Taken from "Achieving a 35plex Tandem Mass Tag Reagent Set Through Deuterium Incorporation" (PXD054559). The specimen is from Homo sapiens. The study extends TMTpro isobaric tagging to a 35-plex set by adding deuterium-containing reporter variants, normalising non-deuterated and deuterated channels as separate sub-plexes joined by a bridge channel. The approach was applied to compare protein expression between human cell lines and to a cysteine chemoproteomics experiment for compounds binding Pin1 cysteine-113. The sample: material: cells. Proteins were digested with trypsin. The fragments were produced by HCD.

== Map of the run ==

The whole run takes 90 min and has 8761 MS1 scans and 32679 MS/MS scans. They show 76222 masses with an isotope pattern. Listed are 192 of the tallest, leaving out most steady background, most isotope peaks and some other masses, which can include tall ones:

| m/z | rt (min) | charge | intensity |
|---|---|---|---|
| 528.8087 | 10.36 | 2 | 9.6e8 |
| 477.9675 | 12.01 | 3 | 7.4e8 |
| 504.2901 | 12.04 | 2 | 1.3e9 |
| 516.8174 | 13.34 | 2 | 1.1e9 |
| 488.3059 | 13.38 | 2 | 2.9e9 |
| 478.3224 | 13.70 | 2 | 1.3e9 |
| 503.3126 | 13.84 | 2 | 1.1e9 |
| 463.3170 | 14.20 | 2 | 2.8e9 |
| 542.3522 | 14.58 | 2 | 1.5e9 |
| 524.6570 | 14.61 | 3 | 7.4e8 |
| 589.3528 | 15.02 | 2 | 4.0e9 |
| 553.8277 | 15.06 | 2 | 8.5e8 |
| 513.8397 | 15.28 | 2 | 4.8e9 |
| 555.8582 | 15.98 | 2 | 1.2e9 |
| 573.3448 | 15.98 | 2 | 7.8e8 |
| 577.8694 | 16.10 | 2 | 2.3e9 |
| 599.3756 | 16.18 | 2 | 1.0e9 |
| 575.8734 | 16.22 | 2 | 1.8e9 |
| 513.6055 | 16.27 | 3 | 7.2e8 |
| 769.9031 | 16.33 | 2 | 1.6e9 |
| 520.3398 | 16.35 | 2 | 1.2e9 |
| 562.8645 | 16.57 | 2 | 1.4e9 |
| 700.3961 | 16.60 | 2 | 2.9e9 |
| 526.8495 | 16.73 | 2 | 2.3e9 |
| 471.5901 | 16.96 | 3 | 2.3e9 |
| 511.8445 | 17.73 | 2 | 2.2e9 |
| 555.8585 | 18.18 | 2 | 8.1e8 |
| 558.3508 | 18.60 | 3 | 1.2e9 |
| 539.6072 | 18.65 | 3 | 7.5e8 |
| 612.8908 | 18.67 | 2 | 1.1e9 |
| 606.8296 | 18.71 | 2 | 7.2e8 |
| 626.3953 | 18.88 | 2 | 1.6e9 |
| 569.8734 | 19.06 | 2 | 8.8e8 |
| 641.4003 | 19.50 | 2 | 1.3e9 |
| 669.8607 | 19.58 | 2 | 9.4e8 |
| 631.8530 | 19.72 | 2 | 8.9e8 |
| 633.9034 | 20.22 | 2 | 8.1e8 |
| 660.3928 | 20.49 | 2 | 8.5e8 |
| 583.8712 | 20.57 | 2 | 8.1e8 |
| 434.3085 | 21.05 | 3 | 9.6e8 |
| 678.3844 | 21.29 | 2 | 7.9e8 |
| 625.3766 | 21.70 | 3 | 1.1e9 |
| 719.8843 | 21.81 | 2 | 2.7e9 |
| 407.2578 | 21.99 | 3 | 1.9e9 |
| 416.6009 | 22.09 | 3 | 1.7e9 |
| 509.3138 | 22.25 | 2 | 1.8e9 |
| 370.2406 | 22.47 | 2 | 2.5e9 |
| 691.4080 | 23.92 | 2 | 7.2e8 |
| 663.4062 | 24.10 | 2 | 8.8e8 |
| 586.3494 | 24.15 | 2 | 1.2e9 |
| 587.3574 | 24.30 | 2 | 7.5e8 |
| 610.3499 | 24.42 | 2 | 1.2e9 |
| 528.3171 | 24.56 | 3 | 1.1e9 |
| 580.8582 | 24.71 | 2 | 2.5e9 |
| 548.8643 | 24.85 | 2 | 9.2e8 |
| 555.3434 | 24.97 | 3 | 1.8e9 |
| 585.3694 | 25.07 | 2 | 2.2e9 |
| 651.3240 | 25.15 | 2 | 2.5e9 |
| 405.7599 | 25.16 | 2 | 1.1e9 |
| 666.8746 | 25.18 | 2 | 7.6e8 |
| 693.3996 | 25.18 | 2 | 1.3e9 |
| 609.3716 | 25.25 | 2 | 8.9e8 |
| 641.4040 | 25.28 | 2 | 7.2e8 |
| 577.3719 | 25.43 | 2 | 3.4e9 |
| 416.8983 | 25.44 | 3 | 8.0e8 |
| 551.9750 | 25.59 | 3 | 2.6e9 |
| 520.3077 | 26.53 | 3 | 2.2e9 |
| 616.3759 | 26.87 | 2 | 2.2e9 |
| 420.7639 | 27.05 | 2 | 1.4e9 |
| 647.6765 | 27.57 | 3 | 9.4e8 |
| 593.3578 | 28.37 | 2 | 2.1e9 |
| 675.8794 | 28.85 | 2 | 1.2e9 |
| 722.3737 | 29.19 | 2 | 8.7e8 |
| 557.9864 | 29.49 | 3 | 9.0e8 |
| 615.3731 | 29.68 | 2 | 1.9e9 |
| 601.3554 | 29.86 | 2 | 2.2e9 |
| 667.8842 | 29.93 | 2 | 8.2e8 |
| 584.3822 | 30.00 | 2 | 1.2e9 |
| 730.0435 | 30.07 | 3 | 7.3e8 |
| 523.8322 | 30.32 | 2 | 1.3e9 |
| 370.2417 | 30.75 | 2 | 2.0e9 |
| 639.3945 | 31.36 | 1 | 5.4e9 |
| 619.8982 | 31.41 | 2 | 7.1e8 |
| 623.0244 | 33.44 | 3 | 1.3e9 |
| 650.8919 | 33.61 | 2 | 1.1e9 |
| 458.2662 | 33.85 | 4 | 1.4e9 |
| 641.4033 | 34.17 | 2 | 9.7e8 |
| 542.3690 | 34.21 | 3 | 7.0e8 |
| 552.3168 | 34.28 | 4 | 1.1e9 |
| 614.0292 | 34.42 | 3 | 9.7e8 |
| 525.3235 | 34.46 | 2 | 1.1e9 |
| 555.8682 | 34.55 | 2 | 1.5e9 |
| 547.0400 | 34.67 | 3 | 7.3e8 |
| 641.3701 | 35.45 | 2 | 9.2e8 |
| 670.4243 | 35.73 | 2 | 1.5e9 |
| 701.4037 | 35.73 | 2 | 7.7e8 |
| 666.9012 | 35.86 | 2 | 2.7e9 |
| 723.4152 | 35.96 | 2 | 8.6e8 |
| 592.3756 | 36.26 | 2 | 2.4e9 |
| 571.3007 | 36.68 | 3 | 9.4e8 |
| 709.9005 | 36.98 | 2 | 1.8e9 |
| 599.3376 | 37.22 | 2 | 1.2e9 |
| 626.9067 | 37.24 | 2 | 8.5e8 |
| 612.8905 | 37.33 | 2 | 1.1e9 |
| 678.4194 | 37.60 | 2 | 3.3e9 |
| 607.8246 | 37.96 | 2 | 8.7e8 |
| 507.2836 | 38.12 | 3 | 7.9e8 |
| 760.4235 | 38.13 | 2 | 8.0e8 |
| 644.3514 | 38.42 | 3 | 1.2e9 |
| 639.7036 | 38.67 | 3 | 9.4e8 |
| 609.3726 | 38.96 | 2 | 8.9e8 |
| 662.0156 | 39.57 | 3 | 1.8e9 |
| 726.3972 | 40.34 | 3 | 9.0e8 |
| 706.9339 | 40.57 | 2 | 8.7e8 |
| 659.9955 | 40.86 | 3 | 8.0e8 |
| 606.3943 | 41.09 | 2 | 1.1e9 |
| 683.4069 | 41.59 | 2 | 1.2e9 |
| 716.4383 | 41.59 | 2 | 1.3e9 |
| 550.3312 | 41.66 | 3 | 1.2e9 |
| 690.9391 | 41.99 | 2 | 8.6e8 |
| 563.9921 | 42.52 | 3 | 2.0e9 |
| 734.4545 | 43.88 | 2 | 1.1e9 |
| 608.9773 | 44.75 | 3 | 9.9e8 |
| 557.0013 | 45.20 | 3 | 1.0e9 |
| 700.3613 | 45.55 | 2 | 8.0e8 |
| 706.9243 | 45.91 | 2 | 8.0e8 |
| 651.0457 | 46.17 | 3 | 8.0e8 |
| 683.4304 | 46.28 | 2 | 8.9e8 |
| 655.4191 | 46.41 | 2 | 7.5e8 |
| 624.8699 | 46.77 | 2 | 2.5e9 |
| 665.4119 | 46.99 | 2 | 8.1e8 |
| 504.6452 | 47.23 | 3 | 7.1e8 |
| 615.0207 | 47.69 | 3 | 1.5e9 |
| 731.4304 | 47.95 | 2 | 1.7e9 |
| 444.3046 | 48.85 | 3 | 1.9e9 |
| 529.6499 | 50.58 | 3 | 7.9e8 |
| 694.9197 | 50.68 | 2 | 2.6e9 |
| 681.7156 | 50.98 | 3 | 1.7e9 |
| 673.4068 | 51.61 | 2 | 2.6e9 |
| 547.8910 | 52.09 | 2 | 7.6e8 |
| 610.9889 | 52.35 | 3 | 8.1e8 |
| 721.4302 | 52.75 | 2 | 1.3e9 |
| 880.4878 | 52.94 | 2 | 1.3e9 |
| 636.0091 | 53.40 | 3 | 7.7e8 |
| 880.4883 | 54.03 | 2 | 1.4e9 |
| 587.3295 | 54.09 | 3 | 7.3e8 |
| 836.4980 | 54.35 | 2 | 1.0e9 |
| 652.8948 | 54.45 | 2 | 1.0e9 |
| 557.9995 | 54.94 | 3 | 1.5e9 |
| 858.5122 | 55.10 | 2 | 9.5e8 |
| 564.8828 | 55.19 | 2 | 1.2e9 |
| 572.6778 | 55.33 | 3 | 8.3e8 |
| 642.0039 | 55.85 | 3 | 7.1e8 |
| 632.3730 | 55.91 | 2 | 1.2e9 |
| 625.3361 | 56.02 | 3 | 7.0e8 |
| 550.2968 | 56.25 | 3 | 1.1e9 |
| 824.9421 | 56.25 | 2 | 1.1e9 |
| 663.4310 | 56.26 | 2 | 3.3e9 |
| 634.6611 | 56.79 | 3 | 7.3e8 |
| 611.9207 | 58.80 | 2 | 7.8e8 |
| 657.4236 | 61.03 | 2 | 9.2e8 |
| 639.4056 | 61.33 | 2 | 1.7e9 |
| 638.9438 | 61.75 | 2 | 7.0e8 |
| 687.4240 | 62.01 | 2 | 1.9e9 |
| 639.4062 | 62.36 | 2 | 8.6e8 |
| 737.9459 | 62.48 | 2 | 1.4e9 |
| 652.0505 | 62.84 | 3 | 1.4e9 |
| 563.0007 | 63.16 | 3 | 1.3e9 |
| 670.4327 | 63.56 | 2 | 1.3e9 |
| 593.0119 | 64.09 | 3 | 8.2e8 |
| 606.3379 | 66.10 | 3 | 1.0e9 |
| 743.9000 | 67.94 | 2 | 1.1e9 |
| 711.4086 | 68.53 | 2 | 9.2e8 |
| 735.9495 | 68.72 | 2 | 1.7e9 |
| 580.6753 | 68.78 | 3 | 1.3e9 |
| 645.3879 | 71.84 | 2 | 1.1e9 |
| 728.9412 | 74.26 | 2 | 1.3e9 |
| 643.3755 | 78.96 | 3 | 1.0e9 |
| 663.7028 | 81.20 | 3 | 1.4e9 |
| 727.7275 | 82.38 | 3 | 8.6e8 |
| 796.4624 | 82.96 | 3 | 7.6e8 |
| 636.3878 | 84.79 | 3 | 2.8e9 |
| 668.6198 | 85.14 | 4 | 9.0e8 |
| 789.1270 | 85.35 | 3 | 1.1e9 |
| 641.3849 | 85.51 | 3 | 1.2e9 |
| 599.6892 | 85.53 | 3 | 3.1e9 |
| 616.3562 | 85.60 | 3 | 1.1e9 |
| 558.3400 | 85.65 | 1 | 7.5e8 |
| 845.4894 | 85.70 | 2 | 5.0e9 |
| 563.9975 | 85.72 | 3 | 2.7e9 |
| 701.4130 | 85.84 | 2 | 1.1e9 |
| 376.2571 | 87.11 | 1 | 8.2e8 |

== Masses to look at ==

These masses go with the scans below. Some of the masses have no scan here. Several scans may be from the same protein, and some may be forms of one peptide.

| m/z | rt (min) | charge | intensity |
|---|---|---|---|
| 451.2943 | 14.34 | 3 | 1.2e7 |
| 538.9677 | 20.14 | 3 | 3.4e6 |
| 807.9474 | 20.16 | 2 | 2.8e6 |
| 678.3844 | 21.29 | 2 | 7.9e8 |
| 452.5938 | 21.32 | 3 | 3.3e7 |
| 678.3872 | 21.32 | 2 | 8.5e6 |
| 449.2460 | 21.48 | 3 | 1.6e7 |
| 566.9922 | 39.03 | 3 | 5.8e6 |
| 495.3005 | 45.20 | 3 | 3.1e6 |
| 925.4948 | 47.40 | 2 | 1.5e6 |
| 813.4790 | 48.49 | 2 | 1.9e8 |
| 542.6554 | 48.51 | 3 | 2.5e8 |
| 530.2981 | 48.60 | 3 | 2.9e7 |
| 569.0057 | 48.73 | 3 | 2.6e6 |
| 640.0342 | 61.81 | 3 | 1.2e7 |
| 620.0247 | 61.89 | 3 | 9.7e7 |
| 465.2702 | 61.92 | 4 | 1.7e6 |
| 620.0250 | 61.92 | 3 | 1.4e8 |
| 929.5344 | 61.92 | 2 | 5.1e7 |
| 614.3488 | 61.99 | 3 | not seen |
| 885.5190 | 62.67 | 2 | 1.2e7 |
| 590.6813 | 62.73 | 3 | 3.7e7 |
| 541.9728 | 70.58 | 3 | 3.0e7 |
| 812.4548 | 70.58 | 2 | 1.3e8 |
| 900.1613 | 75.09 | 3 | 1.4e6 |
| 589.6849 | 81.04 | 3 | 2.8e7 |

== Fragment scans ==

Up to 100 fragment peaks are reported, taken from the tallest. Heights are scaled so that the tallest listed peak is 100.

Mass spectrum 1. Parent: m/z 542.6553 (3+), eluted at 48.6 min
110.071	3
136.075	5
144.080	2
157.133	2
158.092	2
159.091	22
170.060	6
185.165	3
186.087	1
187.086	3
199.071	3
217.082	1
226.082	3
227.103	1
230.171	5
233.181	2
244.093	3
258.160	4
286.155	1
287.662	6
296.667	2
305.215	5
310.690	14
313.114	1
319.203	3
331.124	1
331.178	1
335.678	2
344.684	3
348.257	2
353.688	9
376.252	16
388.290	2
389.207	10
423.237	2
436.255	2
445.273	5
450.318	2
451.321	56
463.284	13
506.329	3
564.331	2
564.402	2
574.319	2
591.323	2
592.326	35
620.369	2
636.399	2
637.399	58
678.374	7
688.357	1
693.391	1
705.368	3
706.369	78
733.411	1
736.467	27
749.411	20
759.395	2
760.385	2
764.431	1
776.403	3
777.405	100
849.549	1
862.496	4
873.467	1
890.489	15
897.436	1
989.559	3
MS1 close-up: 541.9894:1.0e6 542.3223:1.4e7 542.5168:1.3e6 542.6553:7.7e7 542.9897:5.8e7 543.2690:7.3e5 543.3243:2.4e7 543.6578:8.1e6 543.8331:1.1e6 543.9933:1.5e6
What it could be:
  [TMTpro]-ASENAIVWK[TMTpro] [0.99]
Source protein: AP-2 complex subunit mu (AP2M1, Q96CW1)
Peak annotations: NA-CO internal = 158.092; imm W = 159.091; NA internal = 186.087; SE-H2O internal = 199.071; SE internal = 217.082; EN-H2O internal = 226.082; EN internal = 244.093; VW-CO internal = 258.160; VW internal = 286.155; tag ion = 305.215; y2-NH3++ = 310.690; SEN-H2O internal = 313.114; y2++ = 319.203; SEN internal = 331.124; a1+ = 348.257; b1+ = 376.252; b2-H2O+ = 445.273; y1+ = 451.321; b2+ = 463.284; a3+ = 564.331; b3-H2O+ = 574.319; b3+ = 592.326; y2-NH3+ = 620.369; y2+ = 637.399; a4+ = 678.374; b4-H2O+ = 688.357; b4+ = 706.369; y3+ = 736.467; a5+ = 749.411; b5-H2O+ = 759.395; b5-NH3+ = 760.385; b5+ = 777.405; y4+ = 849.549; a6+ = 862.496; b6-NH3+ = 873.467; b6+ = 890.489; b7+ = 989.559

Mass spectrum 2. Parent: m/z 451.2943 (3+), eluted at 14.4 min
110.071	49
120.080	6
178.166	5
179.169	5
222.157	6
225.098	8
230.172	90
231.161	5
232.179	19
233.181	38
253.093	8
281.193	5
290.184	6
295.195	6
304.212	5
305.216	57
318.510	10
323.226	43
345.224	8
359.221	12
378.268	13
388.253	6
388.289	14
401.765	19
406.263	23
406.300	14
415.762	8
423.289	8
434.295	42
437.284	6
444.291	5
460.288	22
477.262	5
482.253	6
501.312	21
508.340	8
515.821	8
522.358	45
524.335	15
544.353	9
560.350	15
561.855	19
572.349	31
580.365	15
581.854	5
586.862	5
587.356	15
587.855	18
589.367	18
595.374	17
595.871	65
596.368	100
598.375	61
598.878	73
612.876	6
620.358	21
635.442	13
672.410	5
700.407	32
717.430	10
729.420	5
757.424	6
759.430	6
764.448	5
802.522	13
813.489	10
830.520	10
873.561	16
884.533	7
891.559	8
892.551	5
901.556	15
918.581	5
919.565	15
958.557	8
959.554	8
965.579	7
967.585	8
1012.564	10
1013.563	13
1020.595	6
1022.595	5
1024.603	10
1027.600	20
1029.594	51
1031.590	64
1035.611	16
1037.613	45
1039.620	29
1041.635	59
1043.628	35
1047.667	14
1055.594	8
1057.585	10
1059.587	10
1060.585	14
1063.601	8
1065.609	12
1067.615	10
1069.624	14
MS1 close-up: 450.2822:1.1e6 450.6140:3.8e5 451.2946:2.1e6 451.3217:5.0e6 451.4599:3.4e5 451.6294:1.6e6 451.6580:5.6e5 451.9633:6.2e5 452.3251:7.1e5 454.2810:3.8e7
What it could be:
  [TMTpro]-RGAQLAK[TMTpro] [0.85]
Source protein: U2 small nuclear ribonucleoprotein A' (SNRPA1, P09661)
Peak annotations: b1++ = 231.161; b3++ = 295.195; tag ion = 305.216; b4++ = 359.221; b5++ = 415.762; y1-NH3+ = 434.295; b2-NH3+ = 501.312; y2+ = 522.358; b3-NH3+ = 572.349; b3+ = 589.367; y3+ = 635.442; b4-NH3+ = 700.407; b4+ = 717.430; a5+ = 802.522; b5-NH3+ = 813.489; b5+ = 830.520; a6+ = 873.561; b6-NH3+ = 884.533; y6+ = 891.559; b6+ = 901.556

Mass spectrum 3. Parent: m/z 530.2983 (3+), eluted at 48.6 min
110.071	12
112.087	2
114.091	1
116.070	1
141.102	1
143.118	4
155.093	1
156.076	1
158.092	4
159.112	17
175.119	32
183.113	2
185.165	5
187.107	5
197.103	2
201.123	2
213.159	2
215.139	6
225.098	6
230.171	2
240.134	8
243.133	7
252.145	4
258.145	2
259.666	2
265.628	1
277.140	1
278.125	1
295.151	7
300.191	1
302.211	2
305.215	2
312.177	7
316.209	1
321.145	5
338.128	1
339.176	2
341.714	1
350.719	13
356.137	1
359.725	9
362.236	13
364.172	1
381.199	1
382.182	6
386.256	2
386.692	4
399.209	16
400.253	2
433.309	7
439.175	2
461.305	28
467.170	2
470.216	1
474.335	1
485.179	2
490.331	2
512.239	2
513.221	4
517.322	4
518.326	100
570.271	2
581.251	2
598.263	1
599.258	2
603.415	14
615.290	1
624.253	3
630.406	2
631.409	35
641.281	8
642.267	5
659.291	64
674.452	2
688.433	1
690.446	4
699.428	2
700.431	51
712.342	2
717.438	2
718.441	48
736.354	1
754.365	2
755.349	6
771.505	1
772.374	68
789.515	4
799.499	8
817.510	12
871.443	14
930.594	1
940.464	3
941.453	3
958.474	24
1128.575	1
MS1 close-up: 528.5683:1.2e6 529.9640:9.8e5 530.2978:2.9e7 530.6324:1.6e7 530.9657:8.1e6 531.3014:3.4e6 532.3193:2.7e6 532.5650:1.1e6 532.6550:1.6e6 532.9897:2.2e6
What it could be:
  [TMTpro]-GVGISVLEMSHR [0.99]
Source protein: Phosphoserine aminotransferase (PSAT1, Q9Y617)
Peak annotations: imm H = 110.071; imm R-NH3 = 112.087; y1-NH3+ = 158.092; SV-CO internal = 159.112; y1+ = 175.119; IS-H2O internal = 183.113; VL-CO internal = 185.165; SV internal = 187.107; SH-CO internal = 197.103; IS internal = 201.123; VL internal = 213.159; LE-CO internal = 215.139; SH internal = 225.098; GIS-H2O internal = 240.134; LE internal = 243.133; GIS internal = 258.145; y4++ = 265.628; y2-NH3+ = 295.151; ISV internal = 300.191; tag ion = 305.215; y2+ = 312.177; y5-H2O++ = 321.145; MSH-H2O internal = 338.128; MSH internal = 356.137; b1+ = 362.236; y3-H2O+ = 381.199; y3-NH3+ = 382.182; y6++ = 386.692; y3+ = 399.209; a2+ = 433.309; b2+ = 461.305; EMSH internal = 485.179; a3+ = 490.331; y4-H2O+ = 512.239; y4-NH3+ = 513.221; b3+ = 518.326; a4+ = 603.415; b4+ = 631.409; y5-H2O+ = 641.281; y5-NH3+ = 642.267; y5+ = 659.291; a5+ = 690.446; b5-H2O+ = 700.431; b5+ = 718.441; y6-H2O+ = 754.365; y6-NH3+ = 755.349; y6+ = 772.374; a6+ = 789.515; b6-H2O+ = 799.499; b6+ = 817.510; y7+ = 871.443; b7+ = 930.594; y8-H2O+ = 940.464; y8-NH3+ = 941.453; y8+ = 958.474; y10+ = 1128.575

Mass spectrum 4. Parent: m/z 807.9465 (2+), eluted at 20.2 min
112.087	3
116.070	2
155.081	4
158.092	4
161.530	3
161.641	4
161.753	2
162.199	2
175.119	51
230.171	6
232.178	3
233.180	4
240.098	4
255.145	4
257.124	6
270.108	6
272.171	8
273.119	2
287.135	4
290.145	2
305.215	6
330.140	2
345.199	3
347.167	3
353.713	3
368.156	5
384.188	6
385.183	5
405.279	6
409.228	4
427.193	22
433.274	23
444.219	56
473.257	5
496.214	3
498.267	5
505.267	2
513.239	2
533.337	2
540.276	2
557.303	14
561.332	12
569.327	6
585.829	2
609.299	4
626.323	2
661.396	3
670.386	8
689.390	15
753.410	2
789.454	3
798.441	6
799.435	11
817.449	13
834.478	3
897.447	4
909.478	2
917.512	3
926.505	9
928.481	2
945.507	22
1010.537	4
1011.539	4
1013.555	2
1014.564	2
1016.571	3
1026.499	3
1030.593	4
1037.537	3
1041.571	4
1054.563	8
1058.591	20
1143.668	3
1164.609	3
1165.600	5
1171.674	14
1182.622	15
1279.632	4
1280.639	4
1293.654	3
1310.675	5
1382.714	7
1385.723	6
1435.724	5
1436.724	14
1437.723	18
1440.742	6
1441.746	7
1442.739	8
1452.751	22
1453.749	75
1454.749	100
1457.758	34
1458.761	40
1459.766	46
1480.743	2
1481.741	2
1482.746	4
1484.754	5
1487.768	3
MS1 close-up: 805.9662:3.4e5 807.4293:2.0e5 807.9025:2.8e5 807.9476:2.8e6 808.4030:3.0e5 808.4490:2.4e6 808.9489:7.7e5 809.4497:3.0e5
What it could be:
  [TMTpro]-QQQQQLLPGDR [0.99]
Source protein: Misshapen-like kinase 1 (MINK1, Q8N4C8)
Peak annotations: imm R-NH3 = 112.087; y1-NH3+ = 158.092; y1+ = 175.119; PGD internal = 270.108; y2-NH3+ = 273.119; y2+ = 290.145; tag ion = 305.215; y3-NH3+ = 330.140; y3+ = 347.167; QQQ internal = 385.183; a1+ = 405.279; y4-NH3+ = 427.193; b1+ = 433.274; y4+ = 444.219; QQQL internal = 498.267; QQQQ internal = 513.239; a2+ = 533.337; y5-NH3+ = 540.276; y5+ = 557.303; b2+ = 561.332; a3+ = 661.396; y6+ = 670.386; b3+ = 689.390; a4+ = 789.454; y7+ = 798.441; precursor-NH3++ = 799.435; b4+ = 817.449; y8-NH3+ = 909.478; a5+ = 917.512; y8+ = 926.505; b5-NH3+ = 928.481; b5+ = 945.507; a6+ = 1030.593; y9-NH3+ = 1037.537; b6-NH3+ = 1041.571; y9+ = 1054.563; b6+ = 1058.591; y10-H2O+ = 1164.609; y10-NH3+ = 1165.600; b7+ = 1171.674; y10+ = 1182.622

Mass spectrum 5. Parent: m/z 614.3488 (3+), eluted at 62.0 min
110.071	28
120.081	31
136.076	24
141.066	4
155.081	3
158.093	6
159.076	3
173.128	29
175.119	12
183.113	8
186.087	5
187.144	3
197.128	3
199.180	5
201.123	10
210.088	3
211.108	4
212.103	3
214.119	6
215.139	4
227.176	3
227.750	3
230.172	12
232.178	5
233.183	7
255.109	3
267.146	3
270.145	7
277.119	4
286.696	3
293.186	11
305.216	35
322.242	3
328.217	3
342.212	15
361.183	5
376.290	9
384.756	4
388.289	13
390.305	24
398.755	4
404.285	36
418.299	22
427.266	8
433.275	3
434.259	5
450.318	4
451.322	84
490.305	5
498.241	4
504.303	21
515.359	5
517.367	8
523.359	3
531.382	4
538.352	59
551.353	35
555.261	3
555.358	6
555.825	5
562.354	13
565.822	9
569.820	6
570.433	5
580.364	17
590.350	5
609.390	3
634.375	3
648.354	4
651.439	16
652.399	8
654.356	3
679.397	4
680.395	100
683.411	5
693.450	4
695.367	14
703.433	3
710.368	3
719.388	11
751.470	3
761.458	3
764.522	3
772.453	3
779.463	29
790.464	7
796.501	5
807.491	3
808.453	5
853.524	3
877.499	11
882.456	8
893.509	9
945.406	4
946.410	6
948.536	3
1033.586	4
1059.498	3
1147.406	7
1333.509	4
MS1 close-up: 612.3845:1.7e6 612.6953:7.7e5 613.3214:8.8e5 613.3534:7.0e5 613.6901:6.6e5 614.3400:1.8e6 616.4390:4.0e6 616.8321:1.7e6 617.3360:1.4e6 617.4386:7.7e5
What it could be:
  [TMTpro]-VFEVNASN[Ammonia-loss]LEK[TMTpro] [0.70]
Source protein: Leucine--tRNA ligase, cytoplasmic (LARS1, Q9P2J5), if the peptide is right
Peak annotations: imm F = 120.081; tag ion = 305.216; a1+ = 376.290; b1+ = 404.285; y1+ = 451.322; a2+ = 523.359; b2+ = 551.353; y2-H2O+ = 562.354; y2+ = 580.364; a3+ = 652.399; b3+ = 680.395; y3+ = 693.450; y10++ = 719.388; a4+ = 751.470; b4-H2O+ = 761.458; y4-H2O+ = 772.453; b4+ = 779.463; y4+ = 790.464; y5+ = 877.499; b5+ = 893.509; y6+ = 948.536

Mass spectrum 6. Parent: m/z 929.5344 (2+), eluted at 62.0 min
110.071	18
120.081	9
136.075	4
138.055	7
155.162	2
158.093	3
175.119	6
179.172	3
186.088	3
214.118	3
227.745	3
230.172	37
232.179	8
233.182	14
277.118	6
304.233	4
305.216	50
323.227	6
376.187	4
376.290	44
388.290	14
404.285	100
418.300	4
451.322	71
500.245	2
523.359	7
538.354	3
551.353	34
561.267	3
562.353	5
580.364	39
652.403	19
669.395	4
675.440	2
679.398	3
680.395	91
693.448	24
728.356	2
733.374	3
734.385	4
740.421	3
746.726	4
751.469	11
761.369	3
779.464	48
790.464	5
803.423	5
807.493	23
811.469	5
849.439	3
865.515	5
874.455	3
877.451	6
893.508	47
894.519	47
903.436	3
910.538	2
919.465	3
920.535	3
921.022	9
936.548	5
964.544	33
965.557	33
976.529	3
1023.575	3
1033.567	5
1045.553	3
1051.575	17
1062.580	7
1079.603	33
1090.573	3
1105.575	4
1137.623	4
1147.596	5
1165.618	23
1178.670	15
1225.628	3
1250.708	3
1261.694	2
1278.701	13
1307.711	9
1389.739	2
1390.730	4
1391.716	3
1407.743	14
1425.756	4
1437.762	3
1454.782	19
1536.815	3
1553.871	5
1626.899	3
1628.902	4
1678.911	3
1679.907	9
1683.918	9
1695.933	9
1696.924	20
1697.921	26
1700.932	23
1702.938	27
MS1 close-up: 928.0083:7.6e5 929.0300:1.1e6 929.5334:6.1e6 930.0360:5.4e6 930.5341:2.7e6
What it could be:
  [TMTpro]-VFEVNASNLEK[TMTpro] [0.99]
Source protein: Leucine--tRNA ligase, cytoplasmic (LARS1, Q9P2J5)
Peak annotations: imm F = 120.081; NA-CO internal = 158.093; NA internal = 186.088; VN internal = 214.118; FE internal = 277.118; tag ion = 305.216; FEV internal = 376.187; a1+ = 376.290; b1+ = 404.285; y1+ = 451.322; a2+ = 523.359; b2+ = 551.353; y2-H2O+ = 562.353; y2+ = 580.364; a3+ = 652.403; y3-H2O+ = 675.440; b3+ = 680.395; y3+ = 693.448; a4+ = 751.469; b4+ = 779.464; y4-NH3+ = 790.464; y4+ = 807.493; a5+ = 865.515; b5+ = 893.508; y5+ = 894.519; precursor-H2O++ = 920.535; precursor-NH3++ = 921.022; a6+ = 936.548; b6+ = 964.544; y6+ = 965.557; a7+ = 1023.575; b7-H2O+ = 1033.567; b7+ = 1051.575; y7-NH3+ = 1062.580; y7+ = 1079.603; a8+ = 1137.623; b8+ = 1165.618; y8+ = 1178.670; a9+ = 1250.708; b9+ = 1278.701; y9+ = 1307.711; b10-H2O+ = 1389.739; b10-NH3+ = 1390.730; b10+ = 1407.743; y10-NH3+ = 1437.762; y10+ = 1454.782

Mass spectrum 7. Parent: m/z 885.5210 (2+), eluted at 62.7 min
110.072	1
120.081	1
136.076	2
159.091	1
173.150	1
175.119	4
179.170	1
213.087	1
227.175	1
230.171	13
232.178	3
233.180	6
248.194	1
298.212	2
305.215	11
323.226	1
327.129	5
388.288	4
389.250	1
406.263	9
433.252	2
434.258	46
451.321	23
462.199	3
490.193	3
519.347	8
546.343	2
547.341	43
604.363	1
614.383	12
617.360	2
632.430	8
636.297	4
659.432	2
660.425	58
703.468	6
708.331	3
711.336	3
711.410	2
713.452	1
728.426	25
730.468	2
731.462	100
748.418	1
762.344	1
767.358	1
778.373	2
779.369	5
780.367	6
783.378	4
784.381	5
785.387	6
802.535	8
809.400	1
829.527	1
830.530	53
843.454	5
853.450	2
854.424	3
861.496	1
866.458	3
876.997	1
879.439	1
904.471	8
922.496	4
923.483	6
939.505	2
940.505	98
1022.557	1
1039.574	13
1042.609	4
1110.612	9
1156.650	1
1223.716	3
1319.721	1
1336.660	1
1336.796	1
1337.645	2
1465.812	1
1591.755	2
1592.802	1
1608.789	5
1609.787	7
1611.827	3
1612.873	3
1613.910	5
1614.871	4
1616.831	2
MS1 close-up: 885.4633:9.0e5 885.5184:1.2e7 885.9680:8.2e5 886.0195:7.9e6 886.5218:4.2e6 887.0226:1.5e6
What it could be:
  [TMTpro]-ELLAVPDNYK[TMTpro] [0.99]
Source protein: Phosphoserine aminotransferase (PSAT1, Q9Y617)
Peak annotations: imm Y = 136.076; PD internal = 213.087; LL internal = 227.175; LLA internal = 298.212; tag ion = 305.215; PDN internal = 327.129; a1+ = 406.263; b1+ = 434.258; y1+ = 451.321; PDNY internal = 490.193; a2+ = 519.347; b2+ = 547.341; y2+ = 614.383; a3+ = 632.430; b3+ = 660.425; a4+ = 703.468; b4-H2O+ = 713.452; y3+ = 728.426; b4+ = 731.462; a5+ = 802.535; b5+ = 830.530; y4+ = 843.454; y5-H2O+ = 922.496; y5-NH3+ = 923.483; y5+ = 940.505; y6-NH3+ = 1022.557; y6+ = 1039.574; b7+ = 1042.609; y7+ = 1110.612; b8+ = 1156.650; b9+ = 1319.721

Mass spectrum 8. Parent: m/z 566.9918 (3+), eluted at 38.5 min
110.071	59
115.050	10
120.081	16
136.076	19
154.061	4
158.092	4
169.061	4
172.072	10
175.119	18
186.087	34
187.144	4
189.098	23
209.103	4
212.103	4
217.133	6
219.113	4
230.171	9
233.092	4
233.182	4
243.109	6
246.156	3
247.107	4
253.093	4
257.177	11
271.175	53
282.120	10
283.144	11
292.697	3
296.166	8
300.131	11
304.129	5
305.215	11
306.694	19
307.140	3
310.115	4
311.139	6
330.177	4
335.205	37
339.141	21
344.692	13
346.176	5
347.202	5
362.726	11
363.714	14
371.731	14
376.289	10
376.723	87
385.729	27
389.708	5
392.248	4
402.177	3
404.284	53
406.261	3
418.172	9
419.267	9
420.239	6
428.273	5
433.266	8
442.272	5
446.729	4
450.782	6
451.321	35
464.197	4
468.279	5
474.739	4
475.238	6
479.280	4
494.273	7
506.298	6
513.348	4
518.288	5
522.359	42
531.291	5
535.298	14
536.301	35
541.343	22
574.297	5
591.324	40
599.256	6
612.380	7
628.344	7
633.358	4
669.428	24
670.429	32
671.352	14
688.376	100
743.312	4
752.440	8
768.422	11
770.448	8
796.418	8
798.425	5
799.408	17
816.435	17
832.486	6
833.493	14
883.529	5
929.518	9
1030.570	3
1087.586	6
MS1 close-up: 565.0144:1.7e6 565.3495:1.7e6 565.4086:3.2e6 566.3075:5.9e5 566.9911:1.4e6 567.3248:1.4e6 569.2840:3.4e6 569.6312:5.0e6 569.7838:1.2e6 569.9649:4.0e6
What it could be:
  [TMTpro]-VHAGTLQPPFTAR [0.99]
Source protein: Integrator complex subunit 5 (INTS5, Q6P9B9)
Peak annotations: imm H = 110.071; imm F = 120.081; y1-NH3+ = 158.092; y1+ = 175.119; HA internal = 209.103; y2+ = 246.156; b2++ = 271.175; y5++ = 296.166; tag ion = 305.215; b3++ = 306.694; y3-NH3+ = 330.177; b4++ = 335.205; y6++ = 344.692; PFT internal = 346.176; y3+ = 347.202; a1+ = 376.289; b5-H2O++ = 376.723; b5++ = 385.729; b1+ = 404.284; b6-H2O++ = 433.266; b6++ = 442.272; y4+ = 494.273; b7++ = 506.298; a2+ = 513.348; y10-H2O++ = 535.298; b2+ = 541.343; y5-NH3+ = 574.297; y5+ = 591.324; b3+ = 612.380; y6-NH3+ = 671.352; y6+ = 688.376; b5-H2O+ = 752.440; b5+ = 770.448; y7-H2O+ = 798.425; y7-NH3+ = 799.408; y7+ = 816.435; b6+ = 883.529; y8+ = 929.518; y9+ = 1030.570; y10+ = 1087.586

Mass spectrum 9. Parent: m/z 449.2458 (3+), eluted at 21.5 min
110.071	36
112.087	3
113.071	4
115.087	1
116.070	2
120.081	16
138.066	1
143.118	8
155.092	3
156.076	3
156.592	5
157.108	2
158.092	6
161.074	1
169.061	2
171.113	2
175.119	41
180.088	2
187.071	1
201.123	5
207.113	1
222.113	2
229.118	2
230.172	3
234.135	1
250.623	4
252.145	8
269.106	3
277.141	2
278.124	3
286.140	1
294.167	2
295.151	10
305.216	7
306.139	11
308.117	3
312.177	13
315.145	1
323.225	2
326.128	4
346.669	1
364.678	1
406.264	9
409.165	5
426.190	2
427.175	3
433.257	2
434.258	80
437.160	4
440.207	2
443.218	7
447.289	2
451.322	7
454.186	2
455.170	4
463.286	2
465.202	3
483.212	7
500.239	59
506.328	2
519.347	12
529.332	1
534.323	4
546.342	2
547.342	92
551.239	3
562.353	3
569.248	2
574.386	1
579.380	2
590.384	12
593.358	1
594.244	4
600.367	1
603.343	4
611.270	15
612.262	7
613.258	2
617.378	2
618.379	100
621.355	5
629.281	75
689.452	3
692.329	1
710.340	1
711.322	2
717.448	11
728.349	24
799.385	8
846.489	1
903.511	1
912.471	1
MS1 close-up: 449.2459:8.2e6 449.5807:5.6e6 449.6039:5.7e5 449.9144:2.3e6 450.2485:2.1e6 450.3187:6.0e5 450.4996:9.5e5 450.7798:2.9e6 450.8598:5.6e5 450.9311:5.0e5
What it could be:
  [TMTpro]-ELAVEGMHR [0.99]
Source protein: Leucine--tRNA ligase, cytoplasmic (LARS1, Q9P2J5)
Peak annotations: imm H = 110.071; imm R-NH3 = 112.087; AV-CO internal = 143.118; y2++ = 156.592; y1-H2O+ = 157.108; y1-NH3+ = 158.092; EG-H2O internal = 169.061; AV internal = 171.113; y1+ = 175.119; EG internal = 187.071; VE-CO internal = 201.123; y3++ = 222.113; VE internal = 229.118; y4++ = 250.623; MH internal = 269.106; VEG internal = 286.140; y2-H2O+ = 294.167; y2-NH3+ = 295.151; tag ion = 305.216; y5-H2O++ = 306.139; y2+ = 312.177; y5++ = 315.145; GMH internal = 326.128; y6++ = 364.678; a1+ = 406.264; y3-NH3+ = 426.190; b1+ = 434.258; y3+ = 443.218; EGMH internal = 455.170; y4-NH3+ = 483.212; y4+ = 500.239; a2+ = 519.347; b2-H2O+ = 529.332; b2+ = 547.342; a3+ = 590.384; b3-H2O+ = 600.367; y5-H2O+ = 611.270; b3+ = 618.379; y5+ = 629.281; a4+ = 689.452; y6-H2O+ = 710.340; y6-NH3+ = 711.322; b4+ = 717.448; y6+ = 728.349; y7+ = 799.385; b5+ = 846.489; b6+ = 903.511; y8+ = 912.471

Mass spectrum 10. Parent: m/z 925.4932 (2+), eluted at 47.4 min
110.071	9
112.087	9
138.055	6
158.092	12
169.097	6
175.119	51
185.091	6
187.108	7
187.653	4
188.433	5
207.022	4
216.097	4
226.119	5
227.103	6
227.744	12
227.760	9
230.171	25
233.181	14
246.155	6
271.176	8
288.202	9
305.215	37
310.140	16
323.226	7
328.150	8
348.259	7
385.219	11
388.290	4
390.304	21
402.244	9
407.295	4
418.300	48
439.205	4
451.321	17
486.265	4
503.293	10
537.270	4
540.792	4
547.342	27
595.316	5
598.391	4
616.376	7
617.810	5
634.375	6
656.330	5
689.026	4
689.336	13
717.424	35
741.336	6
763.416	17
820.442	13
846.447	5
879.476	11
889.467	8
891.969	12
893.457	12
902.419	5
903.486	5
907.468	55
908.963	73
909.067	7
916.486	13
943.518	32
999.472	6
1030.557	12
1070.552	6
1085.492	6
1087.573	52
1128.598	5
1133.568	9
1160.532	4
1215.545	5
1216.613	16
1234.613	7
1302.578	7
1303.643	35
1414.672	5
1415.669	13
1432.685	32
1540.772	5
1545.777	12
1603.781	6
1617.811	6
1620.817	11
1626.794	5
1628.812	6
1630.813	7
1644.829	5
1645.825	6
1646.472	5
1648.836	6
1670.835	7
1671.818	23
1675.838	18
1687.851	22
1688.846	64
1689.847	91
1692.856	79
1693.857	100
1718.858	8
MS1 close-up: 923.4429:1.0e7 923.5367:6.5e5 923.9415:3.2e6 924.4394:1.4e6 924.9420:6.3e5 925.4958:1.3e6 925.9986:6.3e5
What it could be:
  [TMTpro]-LESEGSPETLTNLR [0.99]
Source protein: Very-long-chain (3R)-3-hydroxyacyl-CoA dehydratase 3 (HACD3, Q9P035)
Peak annotations: imm R-NH3 = 112.087; y1-NH3+ = 158.092; y1+ = 175.119; SP internal = 185.091; TN internal = 216.097; PE internal = 227.103; y2-NH3+ = 271.176; y2+ = 288.202; tag ion = 305.215; PET-H2O internal = 310.140; PET internal = 328.150; y3-NH3+ = 385.219; a1+ = 390.304; y3+ = 402.244; b1+ = 418.300; y4-NH3+ = 486.265; y4+ = 503.293; b2+ = 547.342; y5+ = 616.376; b3+ = 634.375; y6+ = 717.424; b4+ = 763.416; b5+ = 820.442; a6+ = 879.476; b6-H2O+ = 889.467; b6+ = 907.468; precursor-H2O++ = 916.486; y8+ = 943.518; y9+ = 1030.557; y10-NH3+ = 1070.552; y10+ = 1087.573; b8+ = 1133.568; y11+ = 1216.613; b9+ = 1234.613; y12+ = 1303.643; y13-H2O+ = 1414.672; y13-NH3+ = 1415.669; y13+ = 1432.685; b12-NH3+ = 1545.777

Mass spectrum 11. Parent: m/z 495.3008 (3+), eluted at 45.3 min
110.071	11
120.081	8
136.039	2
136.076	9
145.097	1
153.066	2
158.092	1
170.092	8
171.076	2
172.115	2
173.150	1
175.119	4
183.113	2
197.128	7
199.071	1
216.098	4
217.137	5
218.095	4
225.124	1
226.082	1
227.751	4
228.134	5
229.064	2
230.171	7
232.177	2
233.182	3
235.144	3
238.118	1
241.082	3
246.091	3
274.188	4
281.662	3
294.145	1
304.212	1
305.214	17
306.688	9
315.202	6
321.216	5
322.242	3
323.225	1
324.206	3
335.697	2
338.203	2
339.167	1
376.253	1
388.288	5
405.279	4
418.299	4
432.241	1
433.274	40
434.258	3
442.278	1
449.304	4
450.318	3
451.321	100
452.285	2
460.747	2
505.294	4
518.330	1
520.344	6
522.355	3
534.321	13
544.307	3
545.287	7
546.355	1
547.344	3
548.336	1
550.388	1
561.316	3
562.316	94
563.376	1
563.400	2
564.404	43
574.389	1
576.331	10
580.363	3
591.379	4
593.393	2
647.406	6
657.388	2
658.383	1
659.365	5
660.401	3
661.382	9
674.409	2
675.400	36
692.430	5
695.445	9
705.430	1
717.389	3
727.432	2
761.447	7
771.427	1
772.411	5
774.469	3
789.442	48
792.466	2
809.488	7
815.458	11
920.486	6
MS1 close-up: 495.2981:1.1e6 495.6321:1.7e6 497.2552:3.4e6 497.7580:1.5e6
What it could be:
  [TMTpro]-QEINMLK[TMTpro] [0.99]
Source protein: Misshapen-like kinase 1 (MINK1, Q8N4C8) (or a close relative)
Peak annotations: NM-CO internal = 218.095; IN internal = 228.134; NM internal = 246.091; tag ion = 305.214; a1+ = 405.279; b1+ = 433.274; y1+ = 451.321; a2+ = 534.321; b2-H2O+ = 544.307; b2-NH3+ = 545.287; b2+ = 562.316; y2+ = 564.404; a3+ = 647.406; b3-H2O+ = 657.388; b3+ = 675.400; y3+ = 695.445; a4+ = 761.447; b4-H2O+ = 771.427; b4-NH3+ = 772.411; b4+ = 789.442; y4-NH3+ = 792.466; y4+ = 809.488; b5+ = 920.486

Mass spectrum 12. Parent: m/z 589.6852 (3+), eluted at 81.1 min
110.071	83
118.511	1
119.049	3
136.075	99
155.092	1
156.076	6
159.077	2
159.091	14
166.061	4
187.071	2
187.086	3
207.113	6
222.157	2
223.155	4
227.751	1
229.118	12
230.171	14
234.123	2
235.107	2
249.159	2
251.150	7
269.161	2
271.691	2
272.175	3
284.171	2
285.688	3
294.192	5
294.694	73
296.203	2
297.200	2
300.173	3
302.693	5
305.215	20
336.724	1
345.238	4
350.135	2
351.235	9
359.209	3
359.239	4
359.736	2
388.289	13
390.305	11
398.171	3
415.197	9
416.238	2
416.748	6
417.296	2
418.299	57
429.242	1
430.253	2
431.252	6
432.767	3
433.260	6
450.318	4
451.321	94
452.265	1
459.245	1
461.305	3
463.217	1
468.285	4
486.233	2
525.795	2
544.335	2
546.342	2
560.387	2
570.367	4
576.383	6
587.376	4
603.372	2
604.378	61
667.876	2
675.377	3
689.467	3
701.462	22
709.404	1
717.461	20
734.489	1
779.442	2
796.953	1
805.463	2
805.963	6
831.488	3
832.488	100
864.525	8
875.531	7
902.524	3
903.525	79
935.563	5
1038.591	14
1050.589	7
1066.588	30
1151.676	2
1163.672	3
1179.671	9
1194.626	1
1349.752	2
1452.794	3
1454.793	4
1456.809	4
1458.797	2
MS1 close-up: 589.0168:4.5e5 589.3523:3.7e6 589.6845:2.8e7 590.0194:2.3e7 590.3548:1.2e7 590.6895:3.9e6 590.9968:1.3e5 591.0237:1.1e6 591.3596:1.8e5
What it could be:
  [TMTpro]-LWLDAYLHK[TMTpro] [0.99]
Source protein: Acyl-CoA 6-desaturase (FADS2, O95864)
Peak annotations: imm H = 110.071; imm Y = 136.075; DA-CO internal = 159.077; imm W = 159.091; DA internal = 187.071; AY-CO internal = 207.113; LH-CO internal = 223.155; LD internal = 229.118; AY internal = 235.107; LH internal = 251.150; WL-CO internal = 272.175; y2++ = 294.694; WL internal = 300.173; tag ion = 305.215; DAY internal = 350.135; y3++ = 351.235; a1+ = 390.305; WLD internal = 415.197; b1+ = 418.299; y4++ = 432.767; y1+ = 451.321; LDAY internal = 463.217; y5++ = 468.285; WLDA internal = 486.233; y6++ = 525.795; y2-H2O+ = 570.367; a2+ = 576.383; b2+ = 604.378; y8++ = 675.377; a3+ = 689.467; y3+ = 701.462; b3+ = 717.461; b4+ = 832.488; y4+ = 864.525; a5+ = 875.531; b5+ = 903.525; y5+ = 935.563; a6+ = 1038.591; y6+ = 1050.589; b6+ = 1066.588; a7+ = 1151.676; y7+ = 1163.672; b7+ = 1179.671; y8+ = 1349.752

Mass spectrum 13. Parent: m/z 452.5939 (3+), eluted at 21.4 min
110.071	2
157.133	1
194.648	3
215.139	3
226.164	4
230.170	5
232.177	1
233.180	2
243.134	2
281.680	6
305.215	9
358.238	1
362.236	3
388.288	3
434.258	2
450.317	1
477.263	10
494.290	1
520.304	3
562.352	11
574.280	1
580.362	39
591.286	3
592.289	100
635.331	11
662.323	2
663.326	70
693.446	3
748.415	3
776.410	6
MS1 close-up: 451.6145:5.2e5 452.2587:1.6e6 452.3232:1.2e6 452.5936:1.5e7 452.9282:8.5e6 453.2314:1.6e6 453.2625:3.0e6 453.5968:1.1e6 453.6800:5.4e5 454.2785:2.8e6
What it could be:
  [TMTpro]-GDDALEK[TMTpro] [0.99]
Source protein: Phosphoserine aminotransferase (PSAT1, Q9Y617)
Peak annotations: LE-CO internal = 215.139; y1++ = 226.164; LE internal = 243.134; y2-H2O++ = 281.680; tag ion = 305.215; b1+ = 362.236; b2+ = 477.263; y2-H2O+ = 562.352; b3-H2O+ = 574.280; y2+ = 580.362; b3+ = 592.289; a4+ = 635.331; b4+ = 663.326; y3+ = 693.446; a5+ = 748.415; b5+ = 776.410

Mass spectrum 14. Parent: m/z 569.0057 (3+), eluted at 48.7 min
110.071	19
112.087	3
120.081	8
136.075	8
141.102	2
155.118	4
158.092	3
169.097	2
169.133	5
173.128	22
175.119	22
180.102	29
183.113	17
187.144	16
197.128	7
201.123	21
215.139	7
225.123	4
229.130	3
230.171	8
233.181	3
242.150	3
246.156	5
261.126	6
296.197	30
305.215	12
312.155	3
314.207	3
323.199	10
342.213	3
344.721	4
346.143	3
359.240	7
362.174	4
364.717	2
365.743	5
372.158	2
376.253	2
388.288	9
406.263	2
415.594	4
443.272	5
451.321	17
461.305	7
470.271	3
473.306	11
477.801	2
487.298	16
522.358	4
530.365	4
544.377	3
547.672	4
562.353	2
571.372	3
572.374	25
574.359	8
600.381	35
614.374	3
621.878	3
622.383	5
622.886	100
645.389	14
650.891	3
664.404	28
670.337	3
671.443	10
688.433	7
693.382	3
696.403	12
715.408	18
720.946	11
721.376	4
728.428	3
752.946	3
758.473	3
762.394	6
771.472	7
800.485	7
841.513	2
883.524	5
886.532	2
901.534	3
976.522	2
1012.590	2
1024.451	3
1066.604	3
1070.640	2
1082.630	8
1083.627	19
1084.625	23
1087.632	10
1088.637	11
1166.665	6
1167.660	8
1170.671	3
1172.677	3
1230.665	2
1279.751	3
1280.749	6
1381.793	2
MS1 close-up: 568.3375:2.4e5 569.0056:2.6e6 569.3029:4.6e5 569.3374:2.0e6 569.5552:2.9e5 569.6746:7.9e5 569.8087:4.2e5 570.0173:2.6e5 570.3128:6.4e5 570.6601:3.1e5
What it could be:
  VTIM[Oxidation]PK[TMTpro]DIQLAR [0.99]
Source protein: Histone H3.1 (H3C1, P68431) (or a close relative)
Peak annotations: imm R-NH3 = 112.087; y1-NH3+ = 158.092; a2+ = 173.128; y1+ = 175.119; b2-H2O+ = 183.113; b2+ = 201.123; y2-NH3+ = 229.130; y2+ = 246.156; b3-H2O+ = 296.197; tag ion = 305.215; b3+ = 314.207; y3-NH3+ = 342.213; y3+ = 359.240; TIM[Oxidation] internal = 362.174; y4-NH3+ = 470.271; y4+ = 487.298; precursor-CH4SO+++ = 547.672; y7++ = 574.359; y5+ = 600.381; y8-NH3++ = 614.374; y8++ = 622.886; PK[TMTpro]D internal = 645.389; y9-CH4SO++ = 664.404; y9++ = 696.403; y6+ = 715.408; y10-CH4SO++ = 720.946; y10++ = 752.946; PK[TMTpro]DI internal = 758.473; PK[TMTpro]DIQ internal = 886.532

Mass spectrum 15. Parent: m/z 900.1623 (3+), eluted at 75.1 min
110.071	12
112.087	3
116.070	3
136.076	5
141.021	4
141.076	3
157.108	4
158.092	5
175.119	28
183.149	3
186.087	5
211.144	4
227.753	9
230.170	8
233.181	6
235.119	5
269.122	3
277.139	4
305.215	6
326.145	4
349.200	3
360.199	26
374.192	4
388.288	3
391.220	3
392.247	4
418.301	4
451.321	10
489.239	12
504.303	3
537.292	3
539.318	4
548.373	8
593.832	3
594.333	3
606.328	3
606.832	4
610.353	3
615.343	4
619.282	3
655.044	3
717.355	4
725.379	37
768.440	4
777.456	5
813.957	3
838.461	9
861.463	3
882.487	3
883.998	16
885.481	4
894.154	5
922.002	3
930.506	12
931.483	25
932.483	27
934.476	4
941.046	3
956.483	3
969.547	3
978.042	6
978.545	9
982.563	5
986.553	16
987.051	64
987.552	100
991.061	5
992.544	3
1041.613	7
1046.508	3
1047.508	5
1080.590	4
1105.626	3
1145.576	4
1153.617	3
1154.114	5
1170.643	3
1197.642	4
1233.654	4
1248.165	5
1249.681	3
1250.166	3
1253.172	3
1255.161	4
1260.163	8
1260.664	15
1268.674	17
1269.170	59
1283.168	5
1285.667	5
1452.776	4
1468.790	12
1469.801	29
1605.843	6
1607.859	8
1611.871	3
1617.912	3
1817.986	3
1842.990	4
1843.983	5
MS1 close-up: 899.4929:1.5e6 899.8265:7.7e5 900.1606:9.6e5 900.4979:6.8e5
What it could be:
  [TMTpro]-SFADLPHRPLLVDLTVEEGQR with an M+2 precursor [0.99]
Source protein: Misshapen-like kinase 1 (MINK1, Q8N4C8)
Peak annotations: imm H = 110.071; imm R-NH3 = 112.087; y1-H2O+ = 157.108; y1-NH3+ = 158.092; y1+ = 175.119; tag ion = 305.215; y3+ = 360.199; PHR internal = 391.220; b1+ = 392.247; y4+ = 489.239; LPHR internal = 504.303; b2+ = 539.318; b8-NH3++ = 606.328; b8-NH3++ iso1 = 606.832; b3+ = 610.353; y6+ = 717.355; b4+ = 725.379; b5+ = 838.461; y8+ = 931.483; y8+ iso1 = 932.483; y17-NH3++ = 978.042; y17-NH3++ iso1 = 978.545; y17++ = 986.553; y17++ iso1 = 987.051; y17++ iso2 = 987.552; y9+ = 1046.508; y9+ iso1 = 1047.508; y10+ = 1145.576; b19++ = 1197.642; b20-NH3++ = 1253.172; y13+ = 1468.790; y13+ iso1 = 1469.801; y14-NH3+ = 1607.859

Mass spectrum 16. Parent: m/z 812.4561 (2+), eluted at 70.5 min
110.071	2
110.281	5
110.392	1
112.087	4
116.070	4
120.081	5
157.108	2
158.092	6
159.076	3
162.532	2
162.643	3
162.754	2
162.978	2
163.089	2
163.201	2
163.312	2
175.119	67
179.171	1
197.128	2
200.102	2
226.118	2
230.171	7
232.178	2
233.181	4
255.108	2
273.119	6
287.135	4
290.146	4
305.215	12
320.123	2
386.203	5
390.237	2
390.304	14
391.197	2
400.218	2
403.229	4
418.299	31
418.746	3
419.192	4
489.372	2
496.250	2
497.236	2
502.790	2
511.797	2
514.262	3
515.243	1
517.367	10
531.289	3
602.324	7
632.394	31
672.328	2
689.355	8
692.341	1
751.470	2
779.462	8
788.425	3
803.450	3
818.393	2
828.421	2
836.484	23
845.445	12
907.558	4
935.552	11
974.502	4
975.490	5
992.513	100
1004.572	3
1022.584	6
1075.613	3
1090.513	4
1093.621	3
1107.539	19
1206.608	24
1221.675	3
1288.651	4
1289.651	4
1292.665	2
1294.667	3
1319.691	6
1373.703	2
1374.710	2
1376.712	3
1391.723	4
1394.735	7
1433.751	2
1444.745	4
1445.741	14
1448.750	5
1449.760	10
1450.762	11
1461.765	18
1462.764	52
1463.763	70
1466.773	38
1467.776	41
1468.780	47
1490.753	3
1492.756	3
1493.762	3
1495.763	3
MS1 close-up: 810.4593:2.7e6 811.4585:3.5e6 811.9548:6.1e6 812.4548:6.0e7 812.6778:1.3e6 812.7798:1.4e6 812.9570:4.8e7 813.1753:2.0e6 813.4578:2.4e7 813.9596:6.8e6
What it could be:
  [TMTpro]-LVDFGVSAQLDR [0.99]
Source protein: Misshapen-like kinase 1 (MINK1, Q8N4C8) (or a close relative)
Peak annotations: imm R-NH3 = 112.087; imm F = 120.081; y1-H2O+ = 157.108; y1-NH3+ = 158.092; SA internal = 159.076; y1+ = 175.119; AQ internal = 200.102; y2-NH3+ = 273.119; SAQ internal = 287.135; y2+ = 290.146; tag ion = 305.215; DFG internal = 320.123; y3-NH3+ = 386.203; a1+ = 390.304; FGVS internal = 391.197; SAQL internal = 400.218; y3+ = 403.229; b1+ = 418.299; VDFG internal = 419.192; a2+ = 489.372; y4-NH3+ = 514.262; b2+ = 517.367; y4+ = 531.289; y5+ = 602.324; b3+ = 632.394; y6-NH3+ = 672.328; y6+ = 689.355; a4+ = 751.470; b4+ = 779.462; y7+ = 788.425; precursor-H2O++ = 803.450; y8-NH3+ = 828.421; b5+ = 836.484; y8+ = 845.445; a6+ = 907.558; b6+ = 935.552; y9-H2O+ = 974.502; y9-NH3+ = 975.490; y9+ = 992.513; b7-H2O+ = 1004.572; b7+ = 1022.584; b8-H2O+ = 1075.613; y10-NH3+ = 1090.513; b8+ = 1093.621; y10+ = 1107.539; y11+ = 1206.608; b9+ = 1221.675

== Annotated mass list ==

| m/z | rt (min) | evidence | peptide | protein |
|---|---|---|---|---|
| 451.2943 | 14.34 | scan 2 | [TMTpro]-RGAQLAK[TMTpro] | SNRPA1 |
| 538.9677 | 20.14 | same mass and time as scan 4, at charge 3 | [TMTpro]-QQQQQLLPGDR | MINK1 |
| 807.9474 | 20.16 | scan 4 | [TMTpro]-QQQQQLLPGDR | MINK1 |
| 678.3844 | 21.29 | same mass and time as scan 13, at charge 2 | [TMTpro]-GDDALEK[TMTpro] | PSAT1 |
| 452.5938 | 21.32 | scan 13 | [TMTpro]-GDDALEK[TMTpro] | PSAT1 |
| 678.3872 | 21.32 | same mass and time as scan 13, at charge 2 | [TMTpro]-GDDALEK[TMTpro] | PSAT1 |
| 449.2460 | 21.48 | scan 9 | [TMTpro]-ELAVEGMHR | LARS1 |
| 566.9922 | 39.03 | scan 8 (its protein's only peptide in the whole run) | [TMTpro]-VHAGTLQPPFTAR | INTS5 (rests on one peptide) |
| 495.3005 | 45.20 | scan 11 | [TMTpro]-QEINMLK[TMTpro] | MINK1 (or a close relative) |
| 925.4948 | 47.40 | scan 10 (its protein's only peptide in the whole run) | [TMTpro]-LESEGSPETLTNLR | HACD3 (rests on one peptide) |
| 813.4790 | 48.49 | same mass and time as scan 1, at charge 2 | [TMTpro]-ASENAIVWK[TMTpro] | AP2M1 |
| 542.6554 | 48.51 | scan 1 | [TMTpro]-ASENAIVWK[TMTpro] | AP2M1 |
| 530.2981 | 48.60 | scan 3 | [TMTpro]-GVGISVLEMSHR | PSAT1 |
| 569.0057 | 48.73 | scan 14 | VTIM[Oxidation]PK[TMTpro]DIQLAR | H3C1 (or a close relative) |
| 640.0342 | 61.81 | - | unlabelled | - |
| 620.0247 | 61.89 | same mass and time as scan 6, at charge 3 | [TMTpro]-VFEVNASNLEK[TMTpro] | LARS1 |
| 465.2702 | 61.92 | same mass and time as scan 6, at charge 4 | [TMTpro]-VFEVNASNLEK[TMTpro] | LARS1 |
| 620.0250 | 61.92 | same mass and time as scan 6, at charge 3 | [TMTpro]-VFEVNASNLEK[TMTpro] | LARS1 |
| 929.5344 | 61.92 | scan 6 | [TMTpro]-VFEVNASNLEK[TMTpro] | LARS1 |
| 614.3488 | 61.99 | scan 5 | [TMTpro]-VFEVNASN[Ammonia-loss]LEK[TMTpro] (uncertain) | LARS1, if the peptide is right |
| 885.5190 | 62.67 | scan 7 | [TMTpro]-ELLAVPDNYK[TMTpro] | PSAT1 |
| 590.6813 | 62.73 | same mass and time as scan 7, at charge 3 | [TMTpro]-ELLAVPDNYK[TMTpro] | PSAT1 |
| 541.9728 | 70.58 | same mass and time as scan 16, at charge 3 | [TMTpro]-LVDFGVSAQLDR | MINK1 (or a close relative) |
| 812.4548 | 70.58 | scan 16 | [TMTpro]-LVDFGVSAQLDR | MINK1 (or a close relative) |
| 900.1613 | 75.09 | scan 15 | [TMTpro]-SFADLPHRPLLVDLTVEEGQR with an M+2 precursor | MINK1 |
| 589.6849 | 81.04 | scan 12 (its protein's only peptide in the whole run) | [TMTpro]-LWLDAYLHK[TMTpro] | FADS2 (rests on one peptide) |

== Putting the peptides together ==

- Scans 3, 7 and 13: 3 peptides of Phosphoserine aminotransferase (PSAT1, Q9Y617). These scans cover residues 34-45, 62-71 and 312-318 of its 370 residues.
- Scans 4, 11, 15 and 16: 4 peptides of Misshapen-like kinase 1 (MINK1, Q8N4C8). These scans cover residues 68-74, 169-180, 491-501 and 1156-1176 of its 1332 residues. 2 of the peptides could also come from a close relative.
- Scans 6 and 9: 2 peptides of Leucine--tRNA ligase, cytoplasmic (LARS1, Q9P2J5). These scans cover residues 29-39 and 837-845 of its 1176 residues. Scan 5 may belong here too.